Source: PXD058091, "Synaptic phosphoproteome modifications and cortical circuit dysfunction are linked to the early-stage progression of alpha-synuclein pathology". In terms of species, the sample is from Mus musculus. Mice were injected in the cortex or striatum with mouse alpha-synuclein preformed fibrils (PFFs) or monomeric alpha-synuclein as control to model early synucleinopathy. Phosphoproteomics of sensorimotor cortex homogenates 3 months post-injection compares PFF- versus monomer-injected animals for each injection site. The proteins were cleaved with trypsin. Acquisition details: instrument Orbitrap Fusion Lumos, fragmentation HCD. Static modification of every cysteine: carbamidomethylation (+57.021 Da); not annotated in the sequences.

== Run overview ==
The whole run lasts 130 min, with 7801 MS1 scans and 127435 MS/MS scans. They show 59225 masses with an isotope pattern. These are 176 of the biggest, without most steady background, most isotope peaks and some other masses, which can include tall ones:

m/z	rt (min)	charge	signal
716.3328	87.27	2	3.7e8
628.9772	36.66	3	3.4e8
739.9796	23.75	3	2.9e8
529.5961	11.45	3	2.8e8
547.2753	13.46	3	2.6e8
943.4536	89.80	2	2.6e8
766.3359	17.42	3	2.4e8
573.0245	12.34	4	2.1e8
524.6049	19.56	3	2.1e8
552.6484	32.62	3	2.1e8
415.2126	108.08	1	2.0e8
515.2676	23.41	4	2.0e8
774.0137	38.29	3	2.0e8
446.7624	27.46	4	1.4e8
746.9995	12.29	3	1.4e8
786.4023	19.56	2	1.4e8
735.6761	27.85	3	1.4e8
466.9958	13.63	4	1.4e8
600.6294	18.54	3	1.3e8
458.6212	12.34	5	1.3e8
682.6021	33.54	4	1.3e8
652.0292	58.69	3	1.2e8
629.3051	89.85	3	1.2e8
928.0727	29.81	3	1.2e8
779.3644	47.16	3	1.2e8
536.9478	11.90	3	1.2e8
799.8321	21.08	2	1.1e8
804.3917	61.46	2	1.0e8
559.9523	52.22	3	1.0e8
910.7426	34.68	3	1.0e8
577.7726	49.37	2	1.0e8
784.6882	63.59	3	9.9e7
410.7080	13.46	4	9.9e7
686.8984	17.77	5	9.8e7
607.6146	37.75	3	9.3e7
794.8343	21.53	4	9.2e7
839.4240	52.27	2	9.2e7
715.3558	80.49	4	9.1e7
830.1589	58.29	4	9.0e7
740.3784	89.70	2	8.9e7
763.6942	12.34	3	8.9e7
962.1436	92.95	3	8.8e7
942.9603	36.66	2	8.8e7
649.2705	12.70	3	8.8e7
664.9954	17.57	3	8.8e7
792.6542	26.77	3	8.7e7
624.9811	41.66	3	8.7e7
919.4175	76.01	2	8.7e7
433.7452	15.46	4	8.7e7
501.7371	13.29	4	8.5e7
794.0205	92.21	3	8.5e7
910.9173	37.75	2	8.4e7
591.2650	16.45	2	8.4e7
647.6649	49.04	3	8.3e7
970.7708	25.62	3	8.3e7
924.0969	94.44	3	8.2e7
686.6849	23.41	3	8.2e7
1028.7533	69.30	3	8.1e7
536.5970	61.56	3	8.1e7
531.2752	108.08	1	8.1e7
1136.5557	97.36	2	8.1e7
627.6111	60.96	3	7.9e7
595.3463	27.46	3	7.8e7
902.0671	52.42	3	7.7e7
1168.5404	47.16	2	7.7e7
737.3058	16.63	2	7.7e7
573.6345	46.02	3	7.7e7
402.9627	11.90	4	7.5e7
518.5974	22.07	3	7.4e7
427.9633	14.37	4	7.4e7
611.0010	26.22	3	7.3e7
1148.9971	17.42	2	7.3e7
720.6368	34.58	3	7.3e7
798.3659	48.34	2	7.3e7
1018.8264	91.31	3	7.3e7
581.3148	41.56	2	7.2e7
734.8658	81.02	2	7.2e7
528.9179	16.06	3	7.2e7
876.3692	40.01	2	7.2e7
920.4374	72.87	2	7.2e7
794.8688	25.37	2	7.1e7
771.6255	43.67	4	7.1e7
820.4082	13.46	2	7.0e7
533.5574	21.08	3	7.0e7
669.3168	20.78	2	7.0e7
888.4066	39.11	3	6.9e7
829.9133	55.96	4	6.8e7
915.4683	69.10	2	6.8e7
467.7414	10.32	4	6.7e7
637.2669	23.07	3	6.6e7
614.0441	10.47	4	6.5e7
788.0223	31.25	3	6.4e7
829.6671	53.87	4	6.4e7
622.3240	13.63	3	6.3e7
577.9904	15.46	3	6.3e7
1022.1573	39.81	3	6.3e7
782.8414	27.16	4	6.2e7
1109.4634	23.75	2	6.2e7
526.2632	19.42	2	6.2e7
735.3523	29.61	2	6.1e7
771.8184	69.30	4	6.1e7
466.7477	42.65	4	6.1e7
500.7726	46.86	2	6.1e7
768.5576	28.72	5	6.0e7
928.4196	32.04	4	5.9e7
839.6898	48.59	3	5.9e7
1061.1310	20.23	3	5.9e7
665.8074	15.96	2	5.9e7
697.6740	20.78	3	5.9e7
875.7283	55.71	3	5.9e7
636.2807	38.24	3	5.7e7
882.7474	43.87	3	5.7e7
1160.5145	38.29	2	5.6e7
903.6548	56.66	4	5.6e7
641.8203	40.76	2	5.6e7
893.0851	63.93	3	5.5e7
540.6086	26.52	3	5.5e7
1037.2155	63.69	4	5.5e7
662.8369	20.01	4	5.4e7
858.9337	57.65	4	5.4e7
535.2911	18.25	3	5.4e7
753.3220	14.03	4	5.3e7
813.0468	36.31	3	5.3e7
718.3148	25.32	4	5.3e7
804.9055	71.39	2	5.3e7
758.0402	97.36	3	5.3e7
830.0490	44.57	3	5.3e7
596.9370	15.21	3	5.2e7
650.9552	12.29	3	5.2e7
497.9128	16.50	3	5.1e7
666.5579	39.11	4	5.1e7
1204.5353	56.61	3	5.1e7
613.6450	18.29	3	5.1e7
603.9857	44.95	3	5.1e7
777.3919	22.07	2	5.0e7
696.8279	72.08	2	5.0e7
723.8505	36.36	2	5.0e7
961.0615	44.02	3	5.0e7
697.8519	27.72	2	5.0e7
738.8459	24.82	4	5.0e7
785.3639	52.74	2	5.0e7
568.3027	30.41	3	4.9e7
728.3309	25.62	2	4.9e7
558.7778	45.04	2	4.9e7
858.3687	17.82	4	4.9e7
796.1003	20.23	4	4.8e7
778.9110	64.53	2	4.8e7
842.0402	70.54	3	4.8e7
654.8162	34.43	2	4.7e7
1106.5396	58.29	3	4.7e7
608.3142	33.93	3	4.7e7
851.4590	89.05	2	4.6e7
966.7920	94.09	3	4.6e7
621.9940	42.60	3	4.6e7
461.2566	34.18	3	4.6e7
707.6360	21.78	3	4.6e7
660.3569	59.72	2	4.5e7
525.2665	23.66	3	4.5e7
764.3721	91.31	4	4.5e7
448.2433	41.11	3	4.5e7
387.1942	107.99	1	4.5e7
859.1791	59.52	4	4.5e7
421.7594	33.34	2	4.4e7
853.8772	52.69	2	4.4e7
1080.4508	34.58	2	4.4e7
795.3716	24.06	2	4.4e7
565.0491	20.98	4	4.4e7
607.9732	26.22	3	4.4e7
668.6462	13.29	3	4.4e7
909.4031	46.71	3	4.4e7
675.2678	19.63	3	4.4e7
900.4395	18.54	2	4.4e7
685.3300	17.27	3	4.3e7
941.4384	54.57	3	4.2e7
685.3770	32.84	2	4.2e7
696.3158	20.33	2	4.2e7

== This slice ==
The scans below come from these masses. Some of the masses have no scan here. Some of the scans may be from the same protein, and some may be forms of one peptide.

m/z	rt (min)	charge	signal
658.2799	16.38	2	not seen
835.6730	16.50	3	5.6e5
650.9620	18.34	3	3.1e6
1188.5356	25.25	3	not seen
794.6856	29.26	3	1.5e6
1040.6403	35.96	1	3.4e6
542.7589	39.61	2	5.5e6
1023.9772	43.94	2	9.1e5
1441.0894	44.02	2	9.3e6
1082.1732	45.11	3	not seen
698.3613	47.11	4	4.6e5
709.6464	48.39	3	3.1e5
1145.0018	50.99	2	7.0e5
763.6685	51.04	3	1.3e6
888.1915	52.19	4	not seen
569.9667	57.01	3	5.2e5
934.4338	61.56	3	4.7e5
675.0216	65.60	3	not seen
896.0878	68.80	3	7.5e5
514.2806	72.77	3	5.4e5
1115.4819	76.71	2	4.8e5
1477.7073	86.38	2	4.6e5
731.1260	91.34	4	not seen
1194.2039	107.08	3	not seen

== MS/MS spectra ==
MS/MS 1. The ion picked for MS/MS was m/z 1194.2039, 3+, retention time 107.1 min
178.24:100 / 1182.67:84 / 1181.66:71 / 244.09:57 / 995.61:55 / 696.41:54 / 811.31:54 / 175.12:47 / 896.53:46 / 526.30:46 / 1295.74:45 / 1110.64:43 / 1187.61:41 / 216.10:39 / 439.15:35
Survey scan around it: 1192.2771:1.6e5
Leading candidate: NEET(+79.97)PEEGN(+0.98)QPWLCGESFTLADVSLAVTLHR
Match probability: 0.55
Other possibilities: NEET(+79.97)PEEGNQ(+0.98)PWLCGESFTLADVSLAVTLHR (0.15); NEET(+79.97)PEEGNQPWLCGESFTLADVSLAVTLHR with an M+1 precursor (0.15)
The 1 Da shift has two readings: isotope or deamidation.
Peak identities, assuming the first:
y1+: 175.12
y4+: 526.30
y6+: 696.41
y8+: 896.53
y9+: 995.61
y10+: 1110.64
y11+: 1181.66
b2+: 244.09
b7-H3PO4+: 811.31
a2+: 216.10
y11+ 13C: 1182.67

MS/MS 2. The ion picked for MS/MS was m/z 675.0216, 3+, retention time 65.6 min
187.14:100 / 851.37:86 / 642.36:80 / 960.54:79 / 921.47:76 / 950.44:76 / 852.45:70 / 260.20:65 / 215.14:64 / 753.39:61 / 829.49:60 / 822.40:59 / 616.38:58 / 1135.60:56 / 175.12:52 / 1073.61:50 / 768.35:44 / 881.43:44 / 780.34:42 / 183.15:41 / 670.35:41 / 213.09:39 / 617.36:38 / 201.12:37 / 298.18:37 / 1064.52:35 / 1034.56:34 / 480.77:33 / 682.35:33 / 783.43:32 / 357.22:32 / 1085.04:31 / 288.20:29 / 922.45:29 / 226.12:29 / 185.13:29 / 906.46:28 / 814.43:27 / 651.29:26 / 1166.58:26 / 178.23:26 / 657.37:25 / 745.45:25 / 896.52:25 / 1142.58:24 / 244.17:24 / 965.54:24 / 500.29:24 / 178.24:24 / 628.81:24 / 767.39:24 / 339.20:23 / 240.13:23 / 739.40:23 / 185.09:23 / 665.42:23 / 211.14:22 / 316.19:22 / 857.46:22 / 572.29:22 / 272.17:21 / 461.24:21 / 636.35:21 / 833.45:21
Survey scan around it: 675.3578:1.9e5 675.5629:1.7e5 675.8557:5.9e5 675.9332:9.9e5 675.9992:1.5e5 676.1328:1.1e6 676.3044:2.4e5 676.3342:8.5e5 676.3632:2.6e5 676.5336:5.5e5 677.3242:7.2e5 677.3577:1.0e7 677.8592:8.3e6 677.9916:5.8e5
Leading candidate: RVS(+79.97)EVEAVLSQKEVELK
Match probability: 0.99
Peak identities:
y2+: 260.20
y6+: 745.45
y8+: 960.54
y8++: 480.77
y9+: 1073.61
b5+: 651.29
b6+: 780.34
b7+: 851.37
b8+: 950.44
b6-H3PO4+: 682.35
b7-H3PO4+: 753.39
b9-H3PO4+: 965.54
b15-H3PO4++: 833.45
precursor-H3PO4+++: 642.36
internal-KEV-H2O: 339.20
internal-KEV: 357.22

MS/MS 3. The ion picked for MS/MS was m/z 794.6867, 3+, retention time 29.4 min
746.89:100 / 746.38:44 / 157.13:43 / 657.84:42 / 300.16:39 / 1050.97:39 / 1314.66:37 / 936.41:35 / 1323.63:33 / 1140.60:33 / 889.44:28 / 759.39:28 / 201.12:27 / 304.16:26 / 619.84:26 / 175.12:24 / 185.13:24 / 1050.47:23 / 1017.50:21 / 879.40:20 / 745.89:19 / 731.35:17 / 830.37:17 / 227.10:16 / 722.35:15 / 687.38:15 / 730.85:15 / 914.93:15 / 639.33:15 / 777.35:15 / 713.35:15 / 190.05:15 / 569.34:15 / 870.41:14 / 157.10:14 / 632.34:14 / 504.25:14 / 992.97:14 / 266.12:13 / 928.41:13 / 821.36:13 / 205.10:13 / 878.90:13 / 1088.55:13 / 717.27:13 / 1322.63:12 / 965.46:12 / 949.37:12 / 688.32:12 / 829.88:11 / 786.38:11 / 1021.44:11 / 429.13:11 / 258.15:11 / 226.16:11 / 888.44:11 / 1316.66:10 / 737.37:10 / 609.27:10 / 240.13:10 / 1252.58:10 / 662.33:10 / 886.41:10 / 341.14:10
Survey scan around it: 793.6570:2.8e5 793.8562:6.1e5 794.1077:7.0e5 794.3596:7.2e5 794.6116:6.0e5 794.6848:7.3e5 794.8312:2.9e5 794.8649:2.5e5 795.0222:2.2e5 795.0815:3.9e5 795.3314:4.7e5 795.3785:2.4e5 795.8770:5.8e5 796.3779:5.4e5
Leading candidate: ALDIDS(+79.97)DEEPEAKEQKAEER
Match probability: 0.99
Peak identities:
y1+: 175.12
y2+: 304.16
y4+: 504.25
y5+: 632.34
y7+: 889.44
y9+: 1088.55
y11+: 1314.66
y11++: 657.84
y12++: 722.35
b2+: 185.13
b3+: 300.16
y12-H2O++: 713.35
y15-H3PO4++: 878.90
y16-H3PO4++: 936.41
y17-H3PO4++: 992.97
y18-H3PO4++: 1050.47
a2+: 157.13
y15-H3PO4++ 13C: 879.40
y18-H3PO4++ 13C: 1050.97

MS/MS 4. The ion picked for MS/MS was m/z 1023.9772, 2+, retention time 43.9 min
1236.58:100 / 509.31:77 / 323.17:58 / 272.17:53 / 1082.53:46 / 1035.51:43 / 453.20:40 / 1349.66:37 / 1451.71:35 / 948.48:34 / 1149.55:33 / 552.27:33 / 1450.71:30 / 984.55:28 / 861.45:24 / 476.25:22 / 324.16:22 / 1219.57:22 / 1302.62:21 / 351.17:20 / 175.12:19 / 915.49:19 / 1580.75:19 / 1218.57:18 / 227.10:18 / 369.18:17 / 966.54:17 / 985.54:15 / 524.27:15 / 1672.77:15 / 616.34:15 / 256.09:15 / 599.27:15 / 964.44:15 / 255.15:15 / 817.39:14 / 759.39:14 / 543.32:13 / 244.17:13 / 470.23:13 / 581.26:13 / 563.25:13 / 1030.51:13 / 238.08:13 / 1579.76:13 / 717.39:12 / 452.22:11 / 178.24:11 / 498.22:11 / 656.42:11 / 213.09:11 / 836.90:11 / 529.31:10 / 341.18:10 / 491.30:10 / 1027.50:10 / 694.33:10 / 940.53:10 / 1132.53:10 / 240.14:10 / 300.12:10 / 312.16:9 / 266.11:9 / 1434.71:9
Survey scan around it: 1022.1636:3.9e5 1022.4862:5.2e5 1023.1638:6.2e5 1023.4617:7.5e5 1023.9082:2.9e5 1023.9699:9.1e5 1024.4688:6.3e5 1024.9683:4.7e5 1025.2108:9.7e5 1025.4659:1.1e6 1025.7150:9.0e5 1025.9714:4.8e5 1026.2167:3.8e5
Leading candidate: SVSTPSDAGSQDSGDLGPLTR
Match probability: 0.90
Peak identities:
y1+: 175.12
y5+: 543.32
y6+: 656.42
y9+: 915.49
y10+: 1030.51
y13+: 1302.62
y17+: 1672.77
y17++: 836.90

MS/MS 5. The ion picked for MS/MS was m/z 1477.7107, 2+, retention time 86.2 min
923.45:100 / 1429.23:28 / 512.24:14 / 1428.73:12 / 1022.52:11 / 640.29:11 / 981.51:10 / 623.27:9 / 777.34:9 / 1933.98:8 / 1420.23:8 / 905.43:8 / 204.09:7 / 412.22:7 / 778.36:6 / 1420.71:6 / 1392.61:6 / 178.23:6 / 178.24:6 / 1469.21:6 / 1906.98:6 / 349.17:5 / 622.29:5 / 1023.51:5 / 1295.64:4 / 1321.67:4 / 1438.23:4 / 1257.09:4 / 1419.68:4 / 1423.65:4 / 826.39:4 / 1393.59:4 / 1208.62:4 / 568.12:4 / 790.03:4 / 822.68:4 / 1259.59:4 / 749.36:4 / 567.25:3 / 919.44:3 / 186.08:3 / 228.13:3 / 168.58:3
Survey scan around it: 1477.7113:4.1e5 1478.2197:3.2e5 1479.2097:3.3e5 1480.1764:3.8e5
Leading candidate: VQVDGSIGRS(+79.97)PTDEIANLVPSVQYSDK
Match probability: 0.75
Other possibilities: VQVDGS(+79.97)IGRSPTDEIANLVPSVQYSDK (0.10)
The site of the modification is ambiguous.
Peak identities, assuming the first:
y3+: 349.17
y4+: 512.24
y5+: 640.29
y7+: 826.39
y8+: 923.45
y9+: 1022.52
y23++: 1257.09
b2+: 228.13
b13+: 1392.61
y5-NH3+: 623.27
y8-H2O+: 905.43
b10-H3PO4+: 981.51
b19-H3PO4+: 1933.98
internal-PSVQ: 412.22

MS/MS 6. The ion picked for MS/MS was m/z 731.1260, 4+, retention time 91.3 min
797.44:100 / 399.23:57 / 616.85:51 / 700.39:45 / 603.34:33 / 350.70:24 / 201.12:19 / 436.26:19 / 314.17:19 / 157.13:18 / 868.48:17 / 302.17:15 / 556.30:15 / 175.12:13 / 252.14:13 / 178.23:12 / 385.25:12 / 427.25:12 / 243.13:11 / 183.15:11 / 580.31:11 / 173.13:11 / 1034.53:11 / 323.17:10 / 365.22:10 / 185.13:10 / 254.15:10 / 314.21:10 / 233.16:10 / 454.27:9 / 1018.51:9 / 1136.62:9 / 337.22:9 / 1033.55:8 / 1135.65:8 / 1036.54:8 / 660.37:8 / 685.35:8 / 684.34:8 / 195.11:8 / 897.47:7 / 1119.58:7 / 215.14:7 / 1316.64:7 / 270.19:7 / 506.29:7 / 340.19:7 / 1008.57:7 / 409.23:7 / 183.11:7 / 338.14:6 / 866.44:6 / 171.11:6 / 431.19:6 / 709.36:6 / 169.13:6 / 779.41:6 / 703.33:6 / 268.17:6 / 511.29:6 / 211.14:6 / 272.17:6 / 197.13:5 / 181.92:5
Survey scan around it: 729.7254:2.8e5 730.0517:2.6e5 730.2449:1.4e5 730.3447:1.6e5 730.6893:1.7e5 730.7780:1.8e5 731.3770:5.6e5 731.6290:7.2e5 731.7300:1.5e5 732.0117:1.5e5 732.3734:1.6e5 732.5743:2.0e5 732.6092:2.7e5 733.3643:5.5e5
Leading candidate: ALELEPLELEGS(+79.97)LAGSPPGLAPPPPPHR
Match probability: 0.75
Other possibilities: ALELEPLELEGSLAGS(+79.97)PPGLAPPPPPHR (0.20)
The site of the modification is ambiguous.
Peak identities, assuming the first:
y1+: 175.12
y3+: 409.23
y4+: 506.29
y5+: 603.34
y5++: 302.17
y6+: 700.39
y6++: 350.70
y7+: 797.44
y7++: 399.23
y8+: 868.48
y11+: 1135.65
y12++: 616.85
y13++: 660.37
b2+: 185.13
b3+: 314.17
b4+: 427.25
b5+: 556.30
b9+: 1008.57
y10-NH3++: 511.29
b10-H2O+: 1119.58
a2+: 157.13
internal-GL: 171.11
internal-PL-CO: 183.15
internal-PP: 195.11
internal-PL: 211.14
internal-LE-CO: 215.14
internal-LE: 243.13
internal-PPG: 252.14
internal-PGL: 268.17
internal-LEP: 340.19
internal-PPGL: 365.22
internal-PPGLA: 436.26

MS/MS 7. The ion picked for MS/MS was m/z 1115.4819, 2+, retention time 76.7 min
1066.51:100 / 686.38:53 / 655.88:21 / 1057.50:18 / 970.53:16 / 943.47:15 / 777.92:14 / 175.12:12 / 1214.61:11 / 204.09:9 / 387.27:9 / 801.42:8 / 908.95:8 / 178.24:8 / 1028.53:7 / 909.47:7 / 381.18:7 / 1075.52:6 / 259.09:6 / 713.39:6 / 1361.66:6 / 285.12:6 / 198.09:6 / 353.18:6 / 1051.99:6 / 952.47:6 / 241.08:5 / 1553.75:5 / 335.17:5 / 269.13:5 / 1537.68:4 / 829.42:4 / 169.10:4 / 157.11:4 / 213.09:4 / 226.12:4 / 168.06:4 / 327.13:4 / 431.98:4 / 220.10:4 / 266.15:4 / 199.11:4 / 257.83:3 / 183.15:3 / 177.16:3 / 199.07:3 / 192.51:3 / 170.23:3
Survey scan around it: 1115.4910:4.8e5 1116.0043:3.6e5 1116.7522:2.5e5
Leading candidate: QSS(+79.97)IEEDFGEQVDPSDVIR
Match probability: 0.65
Other possibilities: QS(+79.97)SIEEDFGEQVDPSDVIR (0.25)
The site of the modification is ambiguous.
Peak identities, assuming the first:
y1+: 175.12
y3+: 387.27
y6+: 686.38
y7+: 801.42
y9+: 1028.53
y11+: 1214.61
y12+: 1361.66
b2-H2O+: 198.09
b2-NH3+: 199.07
b3-H3PO4+: 285.12
precursor-H3PO4++: 1066.51
internal-DP: 213.09
internal-EE-H2O: 241.08
internal-EE: 259.09

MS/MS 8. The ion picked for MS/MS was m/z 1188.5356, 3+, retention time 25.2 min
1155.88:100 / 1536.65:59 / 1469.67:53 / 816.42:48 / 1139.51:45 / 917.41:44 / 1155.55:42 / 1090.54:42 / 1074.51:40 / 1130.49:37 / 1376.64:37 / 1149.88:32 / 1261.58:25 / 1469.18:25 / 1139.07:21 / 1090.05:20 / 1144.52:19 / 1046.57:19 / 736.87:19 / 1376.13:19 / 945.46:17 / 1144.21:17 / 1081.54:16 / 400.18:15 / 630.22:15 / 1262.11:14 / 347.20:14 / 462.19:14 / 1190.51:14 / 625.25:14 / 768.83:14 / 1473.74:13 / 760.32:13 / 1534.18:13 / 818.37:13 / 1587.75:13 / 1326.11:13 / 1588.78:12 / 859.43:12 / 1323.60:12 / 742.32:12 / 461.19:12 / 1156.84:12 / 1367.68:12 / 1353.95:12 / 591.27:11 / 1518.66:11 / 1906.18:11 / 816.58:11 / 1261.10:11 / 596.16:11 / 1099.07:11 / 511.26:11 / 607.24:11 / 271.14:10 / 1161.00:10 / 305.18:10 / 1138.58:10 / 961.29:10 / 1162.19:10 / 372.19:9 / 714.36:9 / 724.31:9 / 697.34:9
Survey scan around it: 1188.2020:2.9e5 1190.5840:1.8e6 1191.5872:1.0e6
Leading candidate: VGNEKWT(+79.97)EGGGHSREGVDDQ(+0.98)ESLRPSNQQASK
Match probability: 0.50
Other possibilities: VGNEKWTEGGGHS(+79.97)REGVDDQESLRPSNQQASK with an M+1 precursor (0.25); VGNEKWT(+79.97)EGGGHSREGVDDQESLRPSNQQASK with an M+1 precursor (0.05)
Peak identities, assuming the first:
y3+: 305.18
y8+: 859.43
y13+: 1473.74
y14+: 1588.78
y27++: 1518.66
b3+: 271.14
b4+: 400.18
b6+: 714.36
y24-H2O++: 1261.58
y25-H2O++: 1326.11
y26-H3PO4++: 1376.64
y27-H3PO4++: 1469.67
b5-NH3+: 511.26
b6-NH3+: 697.34
a4+: 372.19
precursor-H3PO4+++: 1155.88

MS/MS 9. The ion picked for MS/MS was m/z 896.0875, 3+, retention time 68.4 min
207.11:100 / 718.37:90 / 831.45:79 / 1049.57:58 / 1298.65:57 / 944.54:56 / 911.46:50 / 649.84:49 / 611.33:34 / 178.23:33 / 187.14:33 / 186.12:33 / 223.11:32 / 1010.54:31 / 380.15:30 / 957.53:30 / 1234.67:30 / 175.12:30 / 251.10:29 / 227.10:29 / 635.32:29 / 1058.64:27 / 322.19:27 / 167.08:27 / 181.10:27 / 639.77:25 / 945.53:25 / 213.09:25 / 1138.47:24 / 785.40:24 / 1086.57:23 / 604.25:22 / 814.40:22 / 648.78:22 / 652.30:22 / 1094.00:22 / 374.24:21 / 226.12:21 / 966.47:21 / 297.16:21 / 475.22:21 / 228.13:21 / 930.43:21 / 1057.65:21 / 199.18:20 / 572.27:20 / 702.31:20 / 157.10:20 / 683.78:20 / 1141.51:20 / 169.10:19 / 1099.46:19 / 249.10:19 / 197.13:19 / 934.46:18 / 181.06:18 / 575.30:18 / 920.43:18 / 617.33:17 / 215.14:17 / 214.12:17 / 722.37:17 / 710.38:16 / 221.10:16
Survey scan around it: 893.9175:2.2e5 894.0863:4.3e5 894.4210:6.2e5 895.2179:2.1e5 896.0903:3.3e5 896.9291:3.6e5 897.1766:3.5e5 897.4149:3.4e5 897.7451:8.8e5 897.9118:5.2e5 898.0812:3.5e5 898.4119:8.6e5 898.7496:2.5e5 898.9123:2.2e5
Leading candidate: SFPSRS(+79.97)PSQGDEDSALILTQDNLK with an M+1 precursor
Match probability: 0.50
Other possibilities: SFPSRSPS(+79.97)QGDEDSALILTQDNLK with an M+1 precursor (0.15); SFPSRSPSQGDEDS(+79.97)ALILTQDNLK with an M+1 precursor (0.10); S(+79.97)FPSRSPSQGDEDSALILTQDNLK with an M+1 precursor (0.10)
The site of the modification is ambiguous.
Peak identities, assuming the first:
y3+: 374.24
y5+: 617.33
y6+: 718.37
y7+: 831.45
y8+: 944.54
b5+: 575.30
a2+: 207.11

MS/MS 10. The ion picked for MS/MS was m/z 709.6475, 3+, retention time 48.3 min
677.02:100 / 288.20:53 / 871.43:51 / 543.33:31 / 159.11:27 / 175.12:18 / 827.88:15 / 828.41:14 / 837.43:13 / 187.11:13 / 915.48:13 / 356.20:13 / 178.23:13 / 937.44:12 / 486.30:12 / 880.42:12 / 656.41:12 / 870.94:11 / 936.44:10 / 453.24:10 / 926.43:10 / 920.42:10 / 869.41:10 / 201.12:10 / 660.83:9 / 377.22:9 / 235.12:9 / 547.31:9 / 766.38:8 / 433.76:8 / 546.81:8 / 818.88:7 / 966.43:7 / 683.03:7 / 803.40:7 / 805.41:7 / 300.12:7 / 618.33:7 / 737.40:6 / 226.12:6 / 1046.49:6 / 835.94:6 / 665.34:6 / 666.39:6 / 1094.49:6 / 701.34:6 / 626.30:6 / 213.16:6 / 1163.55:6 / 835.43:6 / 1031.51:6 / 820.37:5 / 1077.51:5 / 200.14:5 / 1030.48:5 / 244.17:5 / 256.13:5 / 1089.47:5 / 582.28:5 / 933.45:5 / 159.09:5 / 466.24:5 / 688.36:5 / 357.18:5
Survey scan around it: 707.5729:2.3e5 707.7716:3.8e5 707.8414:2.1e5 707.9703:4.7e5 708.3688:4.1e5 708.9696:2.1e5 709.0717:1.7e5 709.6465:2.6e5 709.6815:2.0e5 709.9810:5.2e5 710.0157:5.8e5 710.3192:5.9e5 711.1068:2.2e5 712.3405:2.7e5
Compared with scan 4, this peptide measures about 79.98 Da heavier. Shared peaks include scan 4's y1+, y5+, y6+ and y9+.
Leading candidate: SVSTPSDAGS(+79.97)QDSGDLGPLTR
Match probability: 0.50
Other possibilities: SVSTPS(+79.97)DAGSQDSGDLGPLTR (0.20); SVSTPSDAGSQDS(+79.97)GDLGPLTR (0.05); SVST(+79.97)PSDAGSQDSGDLGPLTR (0.05)
The site of the modification is ambiguous.
Peak identities, assuming the first:
y1+: 175.12
y4+: 486.30
y5+: 543.33
y6+: 656.41
y9+: 915.48
b2+: 187.11
y17-H3PO4++: 827.88
b3-H2O+: 256.13
b4-H2O+: 357.18
a2+: 159.11
internal-PSD: 300.12

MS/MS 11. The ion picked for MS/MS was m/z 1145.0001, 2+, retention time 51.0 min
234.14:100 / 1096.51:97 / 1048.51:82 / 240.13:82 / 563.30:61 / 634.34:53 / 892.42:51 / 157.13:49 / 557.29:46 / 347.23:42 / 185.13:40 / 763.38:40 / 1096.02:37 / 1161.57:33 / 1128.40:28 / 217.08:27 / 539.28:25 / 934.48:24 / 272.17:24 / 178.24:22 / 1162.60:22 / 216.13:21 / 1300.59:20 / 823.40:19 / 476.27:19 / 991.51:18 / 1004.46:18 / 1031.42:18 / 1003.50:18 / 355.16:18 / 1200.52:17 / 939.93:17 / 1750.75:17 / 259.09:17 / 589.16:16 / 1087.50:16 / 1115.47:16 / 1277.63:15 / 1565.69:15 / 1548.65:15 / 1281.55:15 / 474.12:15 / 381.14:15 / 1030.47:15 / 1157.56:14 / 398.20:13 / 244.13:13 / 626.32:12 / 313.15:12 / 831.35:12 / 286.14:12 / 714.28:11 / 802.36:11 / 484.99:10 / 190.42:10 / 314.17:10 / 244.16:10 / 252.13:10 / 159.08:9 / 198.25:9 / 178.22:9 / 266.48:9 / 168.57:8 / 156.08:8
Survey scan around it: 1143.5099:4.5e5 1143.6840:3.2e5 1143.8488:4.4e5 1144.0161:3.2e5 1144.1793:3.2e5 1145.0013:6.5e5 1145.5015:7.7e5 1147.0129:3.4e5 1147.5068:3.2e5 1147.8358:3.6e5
Leading candidate: AIEKDS(+79.97)CEDIGVEEASELSK
Match probability: 0.99
Peak identities:
y2+: 234.14
y3+: 347.23
y4+: 476.27
y5+: 563.30
y6+: 634.34
y7+: 763.38
y8+: 892.42
y9+: 991.51
y10+: 1048.51
y14+: 1565.69
b2+: 185.13
b3+: 314.17
b5+: 557.29
b9+: 1128.40
y2-H2O+: 216.13
y14-NH3+: 1548.65
b5-H2O+: 539.28
b6-H3PO4+: 626.32
b11-H3PO4+: 1200.52
a2+: 157.13
precursor-H3PO4++: 1096.02
internal-AS: 159.08
internal-SE: 217.08
internal-KD: 244.13
internal-EE: 259.09
internal-DIG: 286.14

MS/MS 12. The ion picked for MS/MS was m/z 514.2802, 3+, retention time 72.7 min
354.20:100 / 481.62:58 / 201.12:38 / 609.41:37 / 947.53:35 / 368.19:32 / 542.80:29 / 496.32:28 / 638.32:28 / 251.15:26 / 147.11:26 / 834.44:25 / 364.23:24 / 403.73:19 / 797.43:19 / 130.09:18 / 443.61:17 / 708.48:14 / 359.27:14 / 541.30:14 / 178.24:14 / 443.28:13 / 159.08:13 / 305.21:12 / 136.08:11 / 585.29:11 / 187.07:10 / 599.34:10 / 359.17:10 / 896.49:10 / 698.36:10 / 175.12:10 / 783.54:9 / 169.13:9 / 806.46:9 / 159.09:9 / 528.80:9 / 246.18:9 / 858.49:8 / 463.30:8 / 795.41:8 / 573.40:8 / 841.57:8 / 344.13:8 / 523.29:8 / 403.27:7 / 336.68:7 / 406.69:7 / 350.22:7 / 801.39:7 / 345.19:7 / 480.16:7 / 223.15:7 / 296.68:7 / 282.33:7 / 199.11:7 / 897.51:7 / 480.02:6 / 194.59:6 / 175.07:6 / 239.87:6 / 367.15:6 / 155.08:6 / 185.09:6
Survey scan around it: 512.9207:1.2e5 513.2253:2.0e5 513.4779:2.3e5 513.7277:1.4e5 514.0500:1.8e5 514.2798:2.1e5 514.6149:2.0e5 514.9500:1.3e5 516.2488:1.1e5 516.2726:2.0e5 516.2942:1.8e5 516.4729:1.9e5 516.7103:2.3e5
Leading candidate: DSRPLS(+79.97)PVLHLVK
Match probability: 0.99
Peak identities:
y1+: 147.11
y2+: 246.18
y3+: 359.27
y4+: 496.32
y5+: 609.41
y5++: 305.21
y6+: 708.48
y7++: 403.27
b3+: 359.17
y1-NH3+: 130.09
b6-H3PO4+: 638.32
b7-H3PO4++: 368.19
b8-H3PO4+: 834.44
b9-H3PO4+: 947.53
b10-H3PO4++: 542.80
b11-H3PO4++: 599.34
a2+: 175.07
precursor-H3PO4+++: 481.62
internal-LH-CO: 223.15
internal-LH: 251.15
internal-VLH: 350.22
internal-LHL: 364.23
internal-VLHL: 463.30

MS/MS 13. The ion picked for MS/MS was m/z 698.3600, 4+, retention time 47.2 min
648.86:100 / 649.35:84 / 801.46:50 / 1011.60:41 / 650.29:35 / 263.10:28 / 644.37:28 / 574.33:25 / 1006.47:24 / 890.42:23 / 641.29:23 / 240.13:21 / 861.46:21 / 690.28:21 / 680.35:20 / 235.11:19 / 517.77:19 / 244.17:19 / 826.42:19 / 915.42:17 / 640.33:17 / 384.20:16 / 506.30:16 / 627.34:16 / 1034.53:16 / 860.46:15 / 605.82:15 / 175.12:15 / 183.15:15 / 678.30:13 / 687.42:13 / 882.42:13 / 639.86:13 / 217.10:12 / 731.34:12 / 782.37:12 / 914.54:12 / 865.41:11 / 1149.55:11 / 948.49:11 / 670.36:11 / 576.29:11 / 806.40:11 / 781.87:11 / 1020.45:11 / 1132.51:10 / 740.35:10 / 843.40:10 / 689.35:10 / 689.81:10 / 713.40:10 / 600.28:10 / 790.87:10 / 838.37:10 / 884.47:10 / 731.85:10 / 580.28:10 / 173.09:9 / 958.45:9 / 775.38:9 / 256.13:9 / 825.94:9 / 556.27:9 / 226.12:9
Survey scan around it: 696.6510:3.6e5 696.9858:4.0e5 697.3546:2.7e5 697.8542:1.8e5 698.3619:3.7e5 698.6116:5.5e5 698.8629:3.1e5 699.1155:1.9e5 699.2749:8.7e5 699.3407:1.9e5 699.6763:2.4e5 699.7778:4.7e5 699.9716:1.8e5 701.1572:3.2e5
Leading candidate: RGTS(+79.97)PVTQVKDETTAQPLNLSSRPK
Match probability: 0.80
Other possibilities: RGT(+79.97)SPVTQVKDETTAQPLNLSSRPK (0.15)
The site of the modification is ambiguous.
Peak identities, assuming the first:
y2+: 244.17
y5+: 574.33
y6+: 687.42
y7+: 801.46
y8+: 914.54
y9+: 1011.60
y9++: 506.30
b6+: 678.30
b9+: 1006.47
b12++: 689.81
b13++: 740.35
b14++: 790.87
b16++: 890.42
y16-NH3++: 884.47
b4-H3PO4+: 384.20
b13-H2O++: 731.34
b14-H2O++: 781.87
b14-H2O++ 13C: 782.37

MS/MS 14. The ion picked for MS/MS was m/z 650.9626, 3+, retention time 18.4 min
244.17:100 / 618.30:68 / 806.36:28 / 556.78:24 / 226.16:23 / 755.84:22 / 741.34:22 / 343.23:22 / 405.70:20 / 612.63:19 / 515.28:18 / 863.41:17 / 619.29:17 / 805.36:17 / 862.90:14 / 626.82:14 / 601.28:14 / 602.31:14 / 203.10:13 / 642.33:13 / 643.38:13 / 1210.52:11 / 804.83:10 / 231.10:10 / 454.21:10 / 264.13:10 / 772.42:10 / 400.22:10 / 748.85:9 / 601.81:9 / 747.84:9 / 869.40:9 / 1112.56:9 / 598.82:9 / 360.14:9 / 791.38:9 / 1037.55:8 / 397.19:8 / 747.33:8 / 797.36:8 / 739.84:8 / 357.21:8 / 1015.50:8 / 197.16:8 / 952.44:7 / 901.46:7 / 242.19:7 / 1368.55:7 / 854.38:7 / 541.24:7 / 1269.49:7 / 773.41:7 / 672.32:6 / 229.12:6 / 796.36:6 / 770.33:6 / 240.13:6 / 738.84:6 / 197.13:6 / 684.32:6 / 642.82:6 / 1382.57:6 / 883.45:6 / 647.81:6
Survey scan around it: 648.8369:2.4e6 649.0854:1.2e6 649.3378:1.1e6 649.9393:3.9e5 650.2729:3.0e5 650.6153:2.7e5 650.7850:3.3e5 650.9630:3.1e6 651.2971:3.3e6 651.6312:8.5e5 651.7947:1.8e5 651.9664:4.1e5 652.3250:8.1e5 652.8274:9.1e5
Leading candidate: KLDEDAS(+79.97)PNEEKGDVPK
Match probability: 0.99
Peak identities:
y2+: 244.17
y3+: 343.23
y5+: 515.28
y6+: 643.38
y7+: 772.42
y8+: 901.46
y9+: 1015.50
y10+: 1112.56
y10++: 556.78
b2+: 242.19
b3+: 357.21
b5+: 601.28
b6+: 672.32
b14++: 804.83
y2-H2O+: 226.16
y8-H2O+: 883.45
y12-H3PO4++: 626.82
y13-H3PO4++: 684.32
y14-H3PO4++: 748.85
y15-H3PO4++: 806.36
y16-H3PO4++: 862.90
b7-H3PO4+: 741.34
b9-H3PO4+: 952.44
b10-H3PO4++: 541.24
b11-H3PO4+: 1210.52
b14-H3PO4++: 755.84
precursor-H3PO4+++: 618.30
internal-VP: 197.13
internal-LD: 229.12
internal-KGDV: 400.22
y16-H3PO4++ 13C: 863.41

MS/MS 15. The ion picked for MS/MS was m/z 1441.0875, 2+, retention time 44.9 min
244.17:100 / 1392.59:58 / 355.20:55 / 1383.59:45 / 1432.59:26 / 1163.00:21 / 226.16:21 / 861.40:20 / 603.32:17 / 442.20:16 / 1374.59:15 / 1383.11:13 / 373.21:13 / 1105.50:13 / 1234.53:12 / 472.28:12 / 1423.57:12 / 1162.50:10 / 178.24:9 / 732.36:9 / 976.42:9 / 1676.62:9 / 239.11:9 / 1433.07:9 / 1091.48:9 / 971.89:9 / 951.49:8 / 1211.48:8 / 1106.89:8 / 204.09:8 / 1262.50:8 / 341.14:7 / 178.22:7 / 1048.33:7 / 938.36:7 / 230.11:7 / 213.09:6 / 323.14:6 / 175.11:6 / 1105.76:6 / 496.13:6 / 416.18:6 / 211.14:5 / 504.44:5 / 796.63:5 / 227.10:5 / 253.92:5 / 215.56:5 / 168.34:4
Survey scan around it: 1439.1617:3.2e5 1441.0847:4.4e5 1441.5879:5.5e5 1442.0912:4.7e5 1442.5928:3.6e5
Leading candidate: ETQTPLATHQS(+79.97)EEDEEDEEMVEPK
Match probability: 0.55
Other possibilities: ETQTPLAT(+79.97)HQSEEDEEDEEMVEPK (0.30)
The site of the modification is ambiguous.
Peak identities, assuming the first:
y2+: 244.17
y3+: 373.21
y4+: 472.28
y5+: 603.32
y6+: 732.36
y7+: 861.40
y8+: 976.42
y10+: 1234.53
y20++: 1211.48
y2-H2O+: 226.16
y3-H2O+: 355.20
y14-H3PO4+: 1676.62
y20-H3PO4++: 1162.50
b2-H2O+: 213.09
b3-H2O+: 341.14
b4-H2O+: 442.20
precursor-NH3++: 1432.59
internal-EP: 227.10
internal-TQ: 230.11
internal-TH: 239.11
y20-H3PO4++ 13C: 1163.00

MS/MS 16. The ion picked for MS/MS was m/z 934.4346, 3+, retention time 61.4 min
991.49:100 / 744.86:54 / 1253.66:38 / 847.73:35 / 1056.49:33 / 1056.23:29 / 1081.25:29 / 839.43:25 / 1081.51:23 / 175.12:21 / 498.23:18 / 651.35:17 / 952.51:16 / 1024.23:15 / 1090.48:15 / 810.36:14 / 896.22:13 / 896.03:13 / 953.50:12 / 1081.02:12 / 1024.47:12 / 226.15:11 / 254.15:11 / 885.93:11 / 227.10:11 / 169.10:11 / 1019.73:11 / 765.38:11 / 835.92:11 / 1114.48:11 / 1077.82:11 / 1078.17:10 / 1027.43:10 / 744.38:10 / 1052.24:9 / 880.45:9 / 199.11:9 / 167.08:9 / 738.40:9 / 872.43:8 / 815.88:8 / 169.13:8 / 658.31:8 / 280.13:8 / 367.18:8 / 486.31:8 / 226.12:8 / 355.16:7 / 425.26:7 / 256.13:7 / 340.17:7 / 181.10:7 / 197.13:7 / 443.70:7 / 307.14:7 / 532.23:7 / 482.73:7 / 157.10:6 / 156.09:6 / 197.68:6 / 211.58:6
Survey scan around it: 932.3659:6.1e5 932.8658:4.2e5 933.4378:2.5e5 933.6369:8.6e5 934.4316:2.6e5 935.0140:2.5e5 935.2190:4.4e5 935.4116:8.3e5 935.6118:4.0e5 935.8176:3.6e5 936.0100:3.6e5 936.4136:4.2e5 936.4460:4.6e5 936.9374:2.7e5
Leading candidate: VPAEGSEGTPEGQAGT(+79.97)PGFLTSPELHR
Match probability: 0.40
Other possibilities: VPAEGSEGT(+79.97)PEGQAGTPGFLTSPELHR (0.30); VPAEGS(+79.97)EGTPEGQAGTPGFLTSPELHR (0.15)
The site of the modification is ambiguous.
Peak identities, assuming the first:
y1+: 175.12
y3+: 425.26
y5+: 651.35
y6+: 738.40
y7+: 839.43
y8+: 952.51
y11+: 1253.66
b2+: 197.13
b9-H2O+: 810.36
a2+: 169.13

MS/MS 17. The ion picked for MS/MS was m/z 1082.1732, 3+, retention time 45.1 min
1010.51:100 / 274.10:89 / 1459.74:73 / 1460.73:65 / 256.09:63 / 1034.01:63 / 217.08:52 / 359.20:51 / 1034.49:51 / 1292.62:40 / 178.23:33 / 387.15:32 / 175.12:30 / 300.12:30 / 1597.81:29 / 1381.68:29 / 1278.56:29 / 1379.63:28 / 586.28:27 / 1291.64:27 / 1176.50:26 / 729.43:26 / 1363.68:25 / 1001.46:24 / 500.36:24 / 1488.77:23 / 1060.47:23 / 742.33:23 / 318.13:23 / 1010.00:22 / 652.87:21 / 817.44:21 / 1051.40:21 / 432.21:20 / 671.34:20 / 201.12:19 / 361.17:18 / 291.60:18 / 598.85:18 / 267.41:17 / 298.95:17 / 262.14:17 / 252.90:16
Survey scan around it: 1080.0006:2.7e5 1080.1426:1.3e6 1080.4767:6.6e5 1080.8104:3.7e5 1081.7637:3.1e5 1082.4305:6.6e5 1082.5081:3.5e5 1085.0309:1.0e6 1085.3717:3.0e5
Leading candidate: ASDIPSSDAKSS(+79.97)PPVEHPAGTSTTDNDVIIR
Match probability: 0.30
Other possibilities: ASDIPS(+79.97)SDAKSSPPVEHPAGTSTTDNDVIIR (0.15); ASDIPSSDAKS(+79.97)SPPVEHPAGTSTTDNDVIIR (0.10); ASDIPSS(+79.97)DAKSSPPVEHPAGTSTTDNDVIIR (0.05)
The site of the modification is ambiguous.
Peak identities, assuming the first:
y1+: 175.12
y4+: 500.36
y6+: 729.43
y12+: 1291.64
y14+: 1459.74
y19++: 1010.00
b3+: 274.10
b3-H2O+: 256.09
internal-TTD-H2O: 300.12
internal-TTD: 318.13
internal-PSSD: 387.15
internal-PSSDAK: 586.28

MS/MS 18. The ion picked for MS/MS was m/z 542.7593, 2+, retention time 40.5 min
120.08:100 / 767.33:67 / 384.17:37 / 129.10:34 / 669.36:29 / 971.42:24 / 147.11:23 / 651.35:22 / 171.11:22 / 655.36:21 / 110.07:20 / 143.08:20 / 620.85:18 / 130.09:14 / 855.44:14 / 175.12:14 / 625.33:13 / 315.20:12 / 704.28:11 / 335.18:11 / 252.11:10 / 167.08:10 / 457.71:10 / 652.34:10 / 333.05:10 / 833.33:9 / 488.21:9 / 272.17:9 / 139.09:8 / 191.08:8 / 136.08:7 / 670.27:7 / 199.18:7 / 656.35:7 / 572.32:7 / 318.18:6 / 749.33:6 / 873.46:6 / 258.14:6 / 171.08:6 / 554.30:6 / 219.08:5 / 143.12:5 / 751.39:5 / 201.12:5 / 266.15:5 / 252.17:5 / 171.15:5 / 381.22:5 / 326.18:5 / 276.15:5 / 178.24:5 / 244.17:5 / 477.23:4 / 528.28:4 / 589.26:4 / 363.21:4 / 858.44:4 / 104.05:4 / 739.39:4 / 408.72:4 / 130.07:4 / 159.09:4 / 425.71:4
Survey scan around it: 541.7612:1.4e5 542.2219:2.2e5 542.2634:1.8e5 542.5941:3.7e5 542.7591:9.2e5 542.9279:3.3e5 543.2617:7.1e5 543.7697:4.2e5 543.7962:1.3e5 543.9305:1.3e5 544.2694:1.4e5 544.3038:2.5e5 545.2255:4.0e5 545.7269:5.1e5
Leading candidate: IGFPSTS(+79.97)PAK
Match probability: 0.75
Other possibilities: IGFPST(+79.97)SPAK (0.10); IGFPS(+79.97)TSPAK (0.10)
The site of the modification is ambiguous.
Peak identities, assuming the first:
y1+: 147.11
y3+: 315.20
y7+: 767.33
y7++: 384.17
y8++: 457.71
y9+: 971.42
b2+: 171.11
b3+: 318.18
y1-H2O+: 129.10
y1-NH3+: 130.09
y2-NH3+: 201.12
y7-H3PO4+: 669.36
y7-H2O+: 749.33
y7-H3PO4++: 335.18
y8-H3PO4++: 408.72
y9-H3PO4+: 873.46
a2+: 143.12
imm(F): 120.08

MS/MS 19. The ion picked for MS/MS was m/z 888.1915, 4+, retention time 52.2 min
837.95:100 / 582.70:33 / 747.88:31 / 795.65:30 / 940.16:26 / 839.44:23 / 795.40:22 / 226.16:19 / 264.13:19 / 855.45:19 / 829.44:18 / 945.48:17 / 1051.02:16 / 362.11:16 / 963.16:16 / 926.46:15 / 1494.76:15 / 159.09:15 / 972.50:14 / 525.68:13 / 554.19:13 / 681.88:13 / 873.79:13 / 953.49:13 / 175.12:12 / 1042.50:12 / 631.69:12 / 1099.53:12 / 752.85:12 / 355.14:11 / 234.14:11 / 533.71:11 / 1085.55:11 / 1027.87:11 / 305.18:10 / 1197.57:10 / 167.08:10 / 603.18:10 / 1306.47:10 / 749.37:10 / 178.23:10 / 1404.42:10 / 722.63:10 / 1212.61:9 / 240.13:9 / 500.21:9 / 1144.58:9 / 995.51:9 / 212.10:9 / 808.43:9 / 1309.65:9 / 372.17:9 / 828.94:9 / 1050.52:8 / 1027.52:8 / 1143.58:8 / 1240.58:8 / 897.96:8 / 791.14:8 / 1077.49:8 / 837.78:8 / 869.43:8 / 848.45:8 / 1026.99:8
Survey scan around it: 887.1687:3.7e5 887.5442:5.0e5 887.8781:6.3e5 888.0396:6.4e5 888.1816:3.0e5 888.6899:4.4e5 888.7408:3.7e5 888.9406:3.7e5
Leading candidate: WGQPPS(+79.97)PTPVPRPPDADPNTPSPKPLEGRPER
Match probability: 0.60
Other possibilities: WGQPPSPT(+79.97)PVPRPPDADPNTPSPKPLEGRPER (0.30)
The site of the modification is ambiguous.
Peak identities, assuming the first:
y1+: 175.12
y12++: 681.88
y15++: 837.95
y20++: 1085.55
y22+++: 808.43
y24+++: 873.79
y27+++: 995.51
y29++++: 795.40
b3+: 372.17
b29+++: 1050.52
y7-NH3+: 839.44
y15-H2O++: 828.94
y15-NH3++: 829.44
b3-NH3+: 355.14
internal-PPS(+79.97): 362.11
imm(W): 159.09
y29++++ 13C: 795.65

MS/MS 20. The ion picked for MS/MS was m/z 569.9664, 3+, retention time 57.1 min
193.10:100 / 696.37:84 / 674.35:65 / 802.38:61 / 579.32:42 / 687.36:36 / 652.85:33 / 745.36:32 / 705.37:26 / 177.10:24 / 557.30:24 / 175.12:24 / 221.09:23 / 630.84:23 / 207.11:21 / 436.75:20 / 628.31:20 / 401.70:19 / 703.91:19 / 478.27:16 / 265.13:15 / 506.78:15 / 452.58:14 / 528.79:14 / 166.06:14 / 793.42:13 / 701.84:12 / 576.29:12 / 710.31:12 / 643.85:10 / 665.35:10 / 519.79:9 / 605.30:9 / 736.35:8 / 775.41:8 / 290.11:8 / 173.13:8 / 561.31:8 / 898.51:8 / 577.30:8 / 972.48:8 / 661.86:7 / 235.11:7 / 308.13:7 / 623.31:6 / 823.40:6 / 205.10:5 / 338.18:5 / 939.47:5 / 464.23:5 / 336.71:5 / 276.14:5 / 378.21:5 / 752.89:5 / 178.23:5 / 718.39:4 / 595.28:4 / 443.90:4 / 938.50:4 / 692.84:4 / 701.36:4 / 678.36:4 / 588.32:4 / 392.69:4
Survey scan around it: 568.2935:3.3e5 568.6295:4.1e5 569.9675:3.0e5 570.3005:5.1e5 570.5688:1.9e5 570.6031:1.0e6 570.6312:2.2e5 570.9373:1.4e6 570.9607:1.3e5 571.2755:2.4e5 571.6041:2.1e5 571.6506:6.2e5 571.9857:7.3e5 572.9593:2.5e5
Leading candidate: (+27.99)-HVLSGTLGIPEHTYR
Match probability: 0.85
Peak identities:
y1+: 175.12
y2+: 338.18
y4+: 576.29
y6+: 802.38
y6++: 401.70
b1+: 166.06
b2+: 265.13
b3+: 378.21
b6+: 623.31
b8+: 793.42
y6-H2O++: 392.69
b6-H2O+: 605.30
b7-H2O+: 718.39
b8-H2O+: 775.41

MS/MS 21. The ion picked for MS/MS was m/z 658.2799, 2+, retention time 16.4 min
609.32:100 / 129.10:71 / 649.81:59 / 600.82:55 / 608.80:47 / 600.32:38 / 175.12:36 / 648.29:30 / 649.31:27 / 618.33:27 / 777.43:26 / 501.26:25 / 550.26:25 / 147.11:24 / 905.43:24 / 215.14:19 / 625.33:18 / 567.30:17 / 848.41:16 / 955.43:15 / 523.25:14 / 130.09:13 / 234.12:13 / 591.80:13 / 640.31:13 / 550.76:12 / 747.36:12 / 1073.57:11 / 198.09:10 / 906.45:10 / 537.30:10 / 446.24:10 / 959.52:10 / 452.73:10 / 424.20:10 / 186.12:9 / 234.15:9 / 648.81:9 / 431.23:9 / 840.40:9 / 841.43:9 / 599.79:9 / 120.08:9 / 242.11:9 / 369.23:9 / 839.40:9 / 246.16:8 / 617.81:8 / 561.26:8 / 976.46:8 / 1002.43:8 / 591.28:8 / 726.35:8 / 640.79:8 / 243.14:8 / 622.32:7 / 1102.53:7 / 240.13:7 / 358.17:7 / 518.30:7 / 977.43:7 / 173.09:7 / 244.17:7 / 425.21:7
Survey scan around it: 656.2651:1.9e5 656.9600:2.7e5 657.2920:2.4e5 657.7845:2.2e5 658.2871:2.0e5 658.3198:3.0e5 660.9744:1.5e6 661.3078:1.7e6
Leading candidate: TAS(+79.97)AGTVSDAEAR
Match probability: 0.95
Peak identities:
y1+: 175.12
y2+: 246.16
y4+: 446.24
y5+: 561.26
y6+: 648.29
y7+: 747.36
y8+: 848.41
y9+: 905.43
y10+: 976.46
b2+: 173.09
y3-NH3+: 358.17
b3-H3PO4+: 242.11

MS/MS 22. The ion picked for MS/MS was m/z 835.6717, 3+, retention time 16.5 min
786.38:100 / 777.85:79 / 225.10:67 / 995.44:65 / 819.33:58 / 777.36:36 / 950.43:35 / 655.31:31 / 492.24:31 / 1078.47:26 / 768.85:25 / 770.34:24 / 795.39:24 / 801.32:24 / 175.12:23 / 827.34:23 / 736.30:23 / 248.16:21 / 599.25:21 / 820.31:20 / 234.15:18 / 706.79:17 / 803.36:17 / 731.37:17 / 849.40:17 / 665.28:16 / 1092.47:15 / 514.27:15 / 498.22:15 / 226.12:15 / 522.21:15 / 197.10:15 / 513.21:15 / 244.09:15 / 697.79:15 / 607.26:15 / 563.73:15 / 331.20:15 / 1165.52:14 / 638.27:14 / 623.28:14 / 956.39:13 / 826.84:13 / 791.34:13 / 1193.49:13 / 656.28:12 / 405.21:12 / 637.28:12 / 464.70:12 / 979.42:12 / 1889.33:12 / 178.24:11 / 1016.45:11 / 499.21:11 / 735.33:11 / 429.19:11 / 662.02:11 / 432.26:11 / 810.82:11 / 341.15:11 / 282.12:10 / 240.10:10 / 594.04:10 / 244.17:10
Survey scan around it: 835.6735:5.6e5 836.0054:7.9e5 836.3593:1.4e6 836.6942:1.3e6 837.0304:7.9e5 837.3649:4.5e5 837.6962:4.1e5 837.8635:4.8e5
Leading candidate: HSGFSTSDHS(+79.97)TANTPQDYSGNSK
Match probability: 0.60
Other possibilities: HSGFSTSDHST(+79.97)ANTPQDYSGNSK (0.20); HSGFSTSDHSTANT(+79.97)PQDYSGNSK (0.20)
The site of the modification is ambiguous.
Peak identities, assuming the first:
y2+: 234.15
y4+: 405.21
y5+: 492.24
y6+: 655.31
y7+: 770.34
y9+: 995.44
y9++: 498.22
b2+: 225.10
b3+: 282.12
b4+: 429.19
b8+: 819.33
b9+: 956.39
y6-NH3+: 638.27
y10-H2O+: 1078.47
y11-NH3+: 1193.49
b8-H2O+: 801.32
b10-H3PO4++: 513.21
b11-H3PO4++: 563.73
b14-H3PO4++: 706.79
a2+: 197.10
internal-PQD: 341.15

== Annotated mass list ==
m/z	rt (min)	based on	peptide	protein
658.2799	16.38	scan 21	TAS(+79.97)AGTVSDAEAR	Raph1
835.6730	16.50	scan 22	HSGFSTSDHS(+79.97)TANTPQDYSGNSK (site uncertain)	Mtmr7
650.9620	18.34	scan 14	KLDEDAS(+79.97)PNEEKGDVPK	Klc2
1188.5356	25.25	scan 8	VGNEKWT(+79.97)EGGGHSREGVDDQ(+0.98)ESLRPSNQQASK (uncertain)	Chgb, if the peptide is right
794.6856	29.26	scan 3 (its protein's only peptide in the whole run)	ALDIDS(+79.97)DEEPEAKEQKAEER	Arhgef26 (rests on one peptide)
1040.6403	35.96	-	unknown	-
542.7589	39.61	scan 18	IGFPSTS(+79.97)PAK (site uncertain)	Clip2
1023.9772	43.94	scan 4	SVSTPSDAGSQDSGDLGPLTR	Dync1i1
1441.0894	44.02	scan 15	ETQTPLATHQS(+79.97)EEDEEDEEMVEPK (site uncertain)	Dync1i1
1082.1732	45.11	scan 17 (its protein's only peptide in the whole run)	ASDIPSSDAKSS(+79.97)PPVEHPAGTSTTDNDVIIR (only a guess)	Rai14, if the peptide is right (rests on one peptide)
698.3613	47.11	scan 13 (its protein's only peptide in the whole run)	RGTS(+79.97)PVTQVKDETTAQPLNLSSRPK (site uncertain)	Sox6 (rests on one peptide)
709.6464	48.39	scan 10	SVSTPSDAGS(+79.97)QDSGDLGPLTR (site uncertain)	Dync1i1
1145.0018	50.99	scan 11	AIEKDS(+79.97)CEDIGVEEASELSK	Adcy9
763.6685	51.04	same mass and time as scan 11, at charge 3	AIEKDS(+79.97)CEDIGVEEASELSK	Adcy9
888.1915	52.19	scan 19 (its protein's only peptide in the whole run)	WGQPPS(+79.97)PTPVPRPPDADPNTPSPKPLEGRPER (site uncertain)	Chd4 (rests on one peptide)
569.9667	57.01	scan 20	(+27.99)-HVLSGTLGIPEHTYR	Thy1
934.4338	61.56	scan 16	VPAEGSEGTPEGQAGT(+79.97)PGFLTSPELHR (site uncertain)	Epg5
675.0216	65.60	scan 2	RVS(+79.97)EVEAVLSQKEVELK	Cit
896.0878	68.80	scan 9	SFPSRS(+79.97)PSQGDEDSALILTQDNLK with an M+1 precursor (site uncertain)	Mtmr7
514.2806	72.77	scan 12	DSRPLS(+79.97)PVLHLVK	Sec24b
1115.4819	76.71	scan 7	QSS(+79.97)IEEDFGEQVDPSDVIR (site uncertain)	Rimbp2
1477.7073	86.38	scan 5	VQVDGSIGRS(+79.97)PTDEIANLVPSVQYSDK (site uncertain)	Adcy9
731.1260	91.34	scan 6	ALELEPLELEGS(+79.97)LAGSPPGLAPPPPPHR (site uncertain)	Prr7
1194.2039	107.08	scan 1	NEET(+79.97)PEEGN(+0.98)QPWLCGESFTLADVSLAVTLHR (uncertain)	Gdap1

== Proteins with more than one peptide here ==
- Scans 4, 10 and 15: 2 peptides of Cytoplasmic dynein 1 intermediate chain 1 (Dync1i1, O88485). These scans cover residues 85-105 and 152-175 of its 628 residues.
- Scans 5 and 11: 2 peptides of Adenylate cyclase type 9 (Adcy9, P51830). These scans cover residues 1264-1290 and 1327-1346 of its 1353 residues.
- Scans 9 and 22: 2 peptides of Phosphatidylinositol-3-phosphate phosphatase MTMR7 (Mtmr7, Q9Z2C9). These scans cover residues 565-611 of its 660 residues.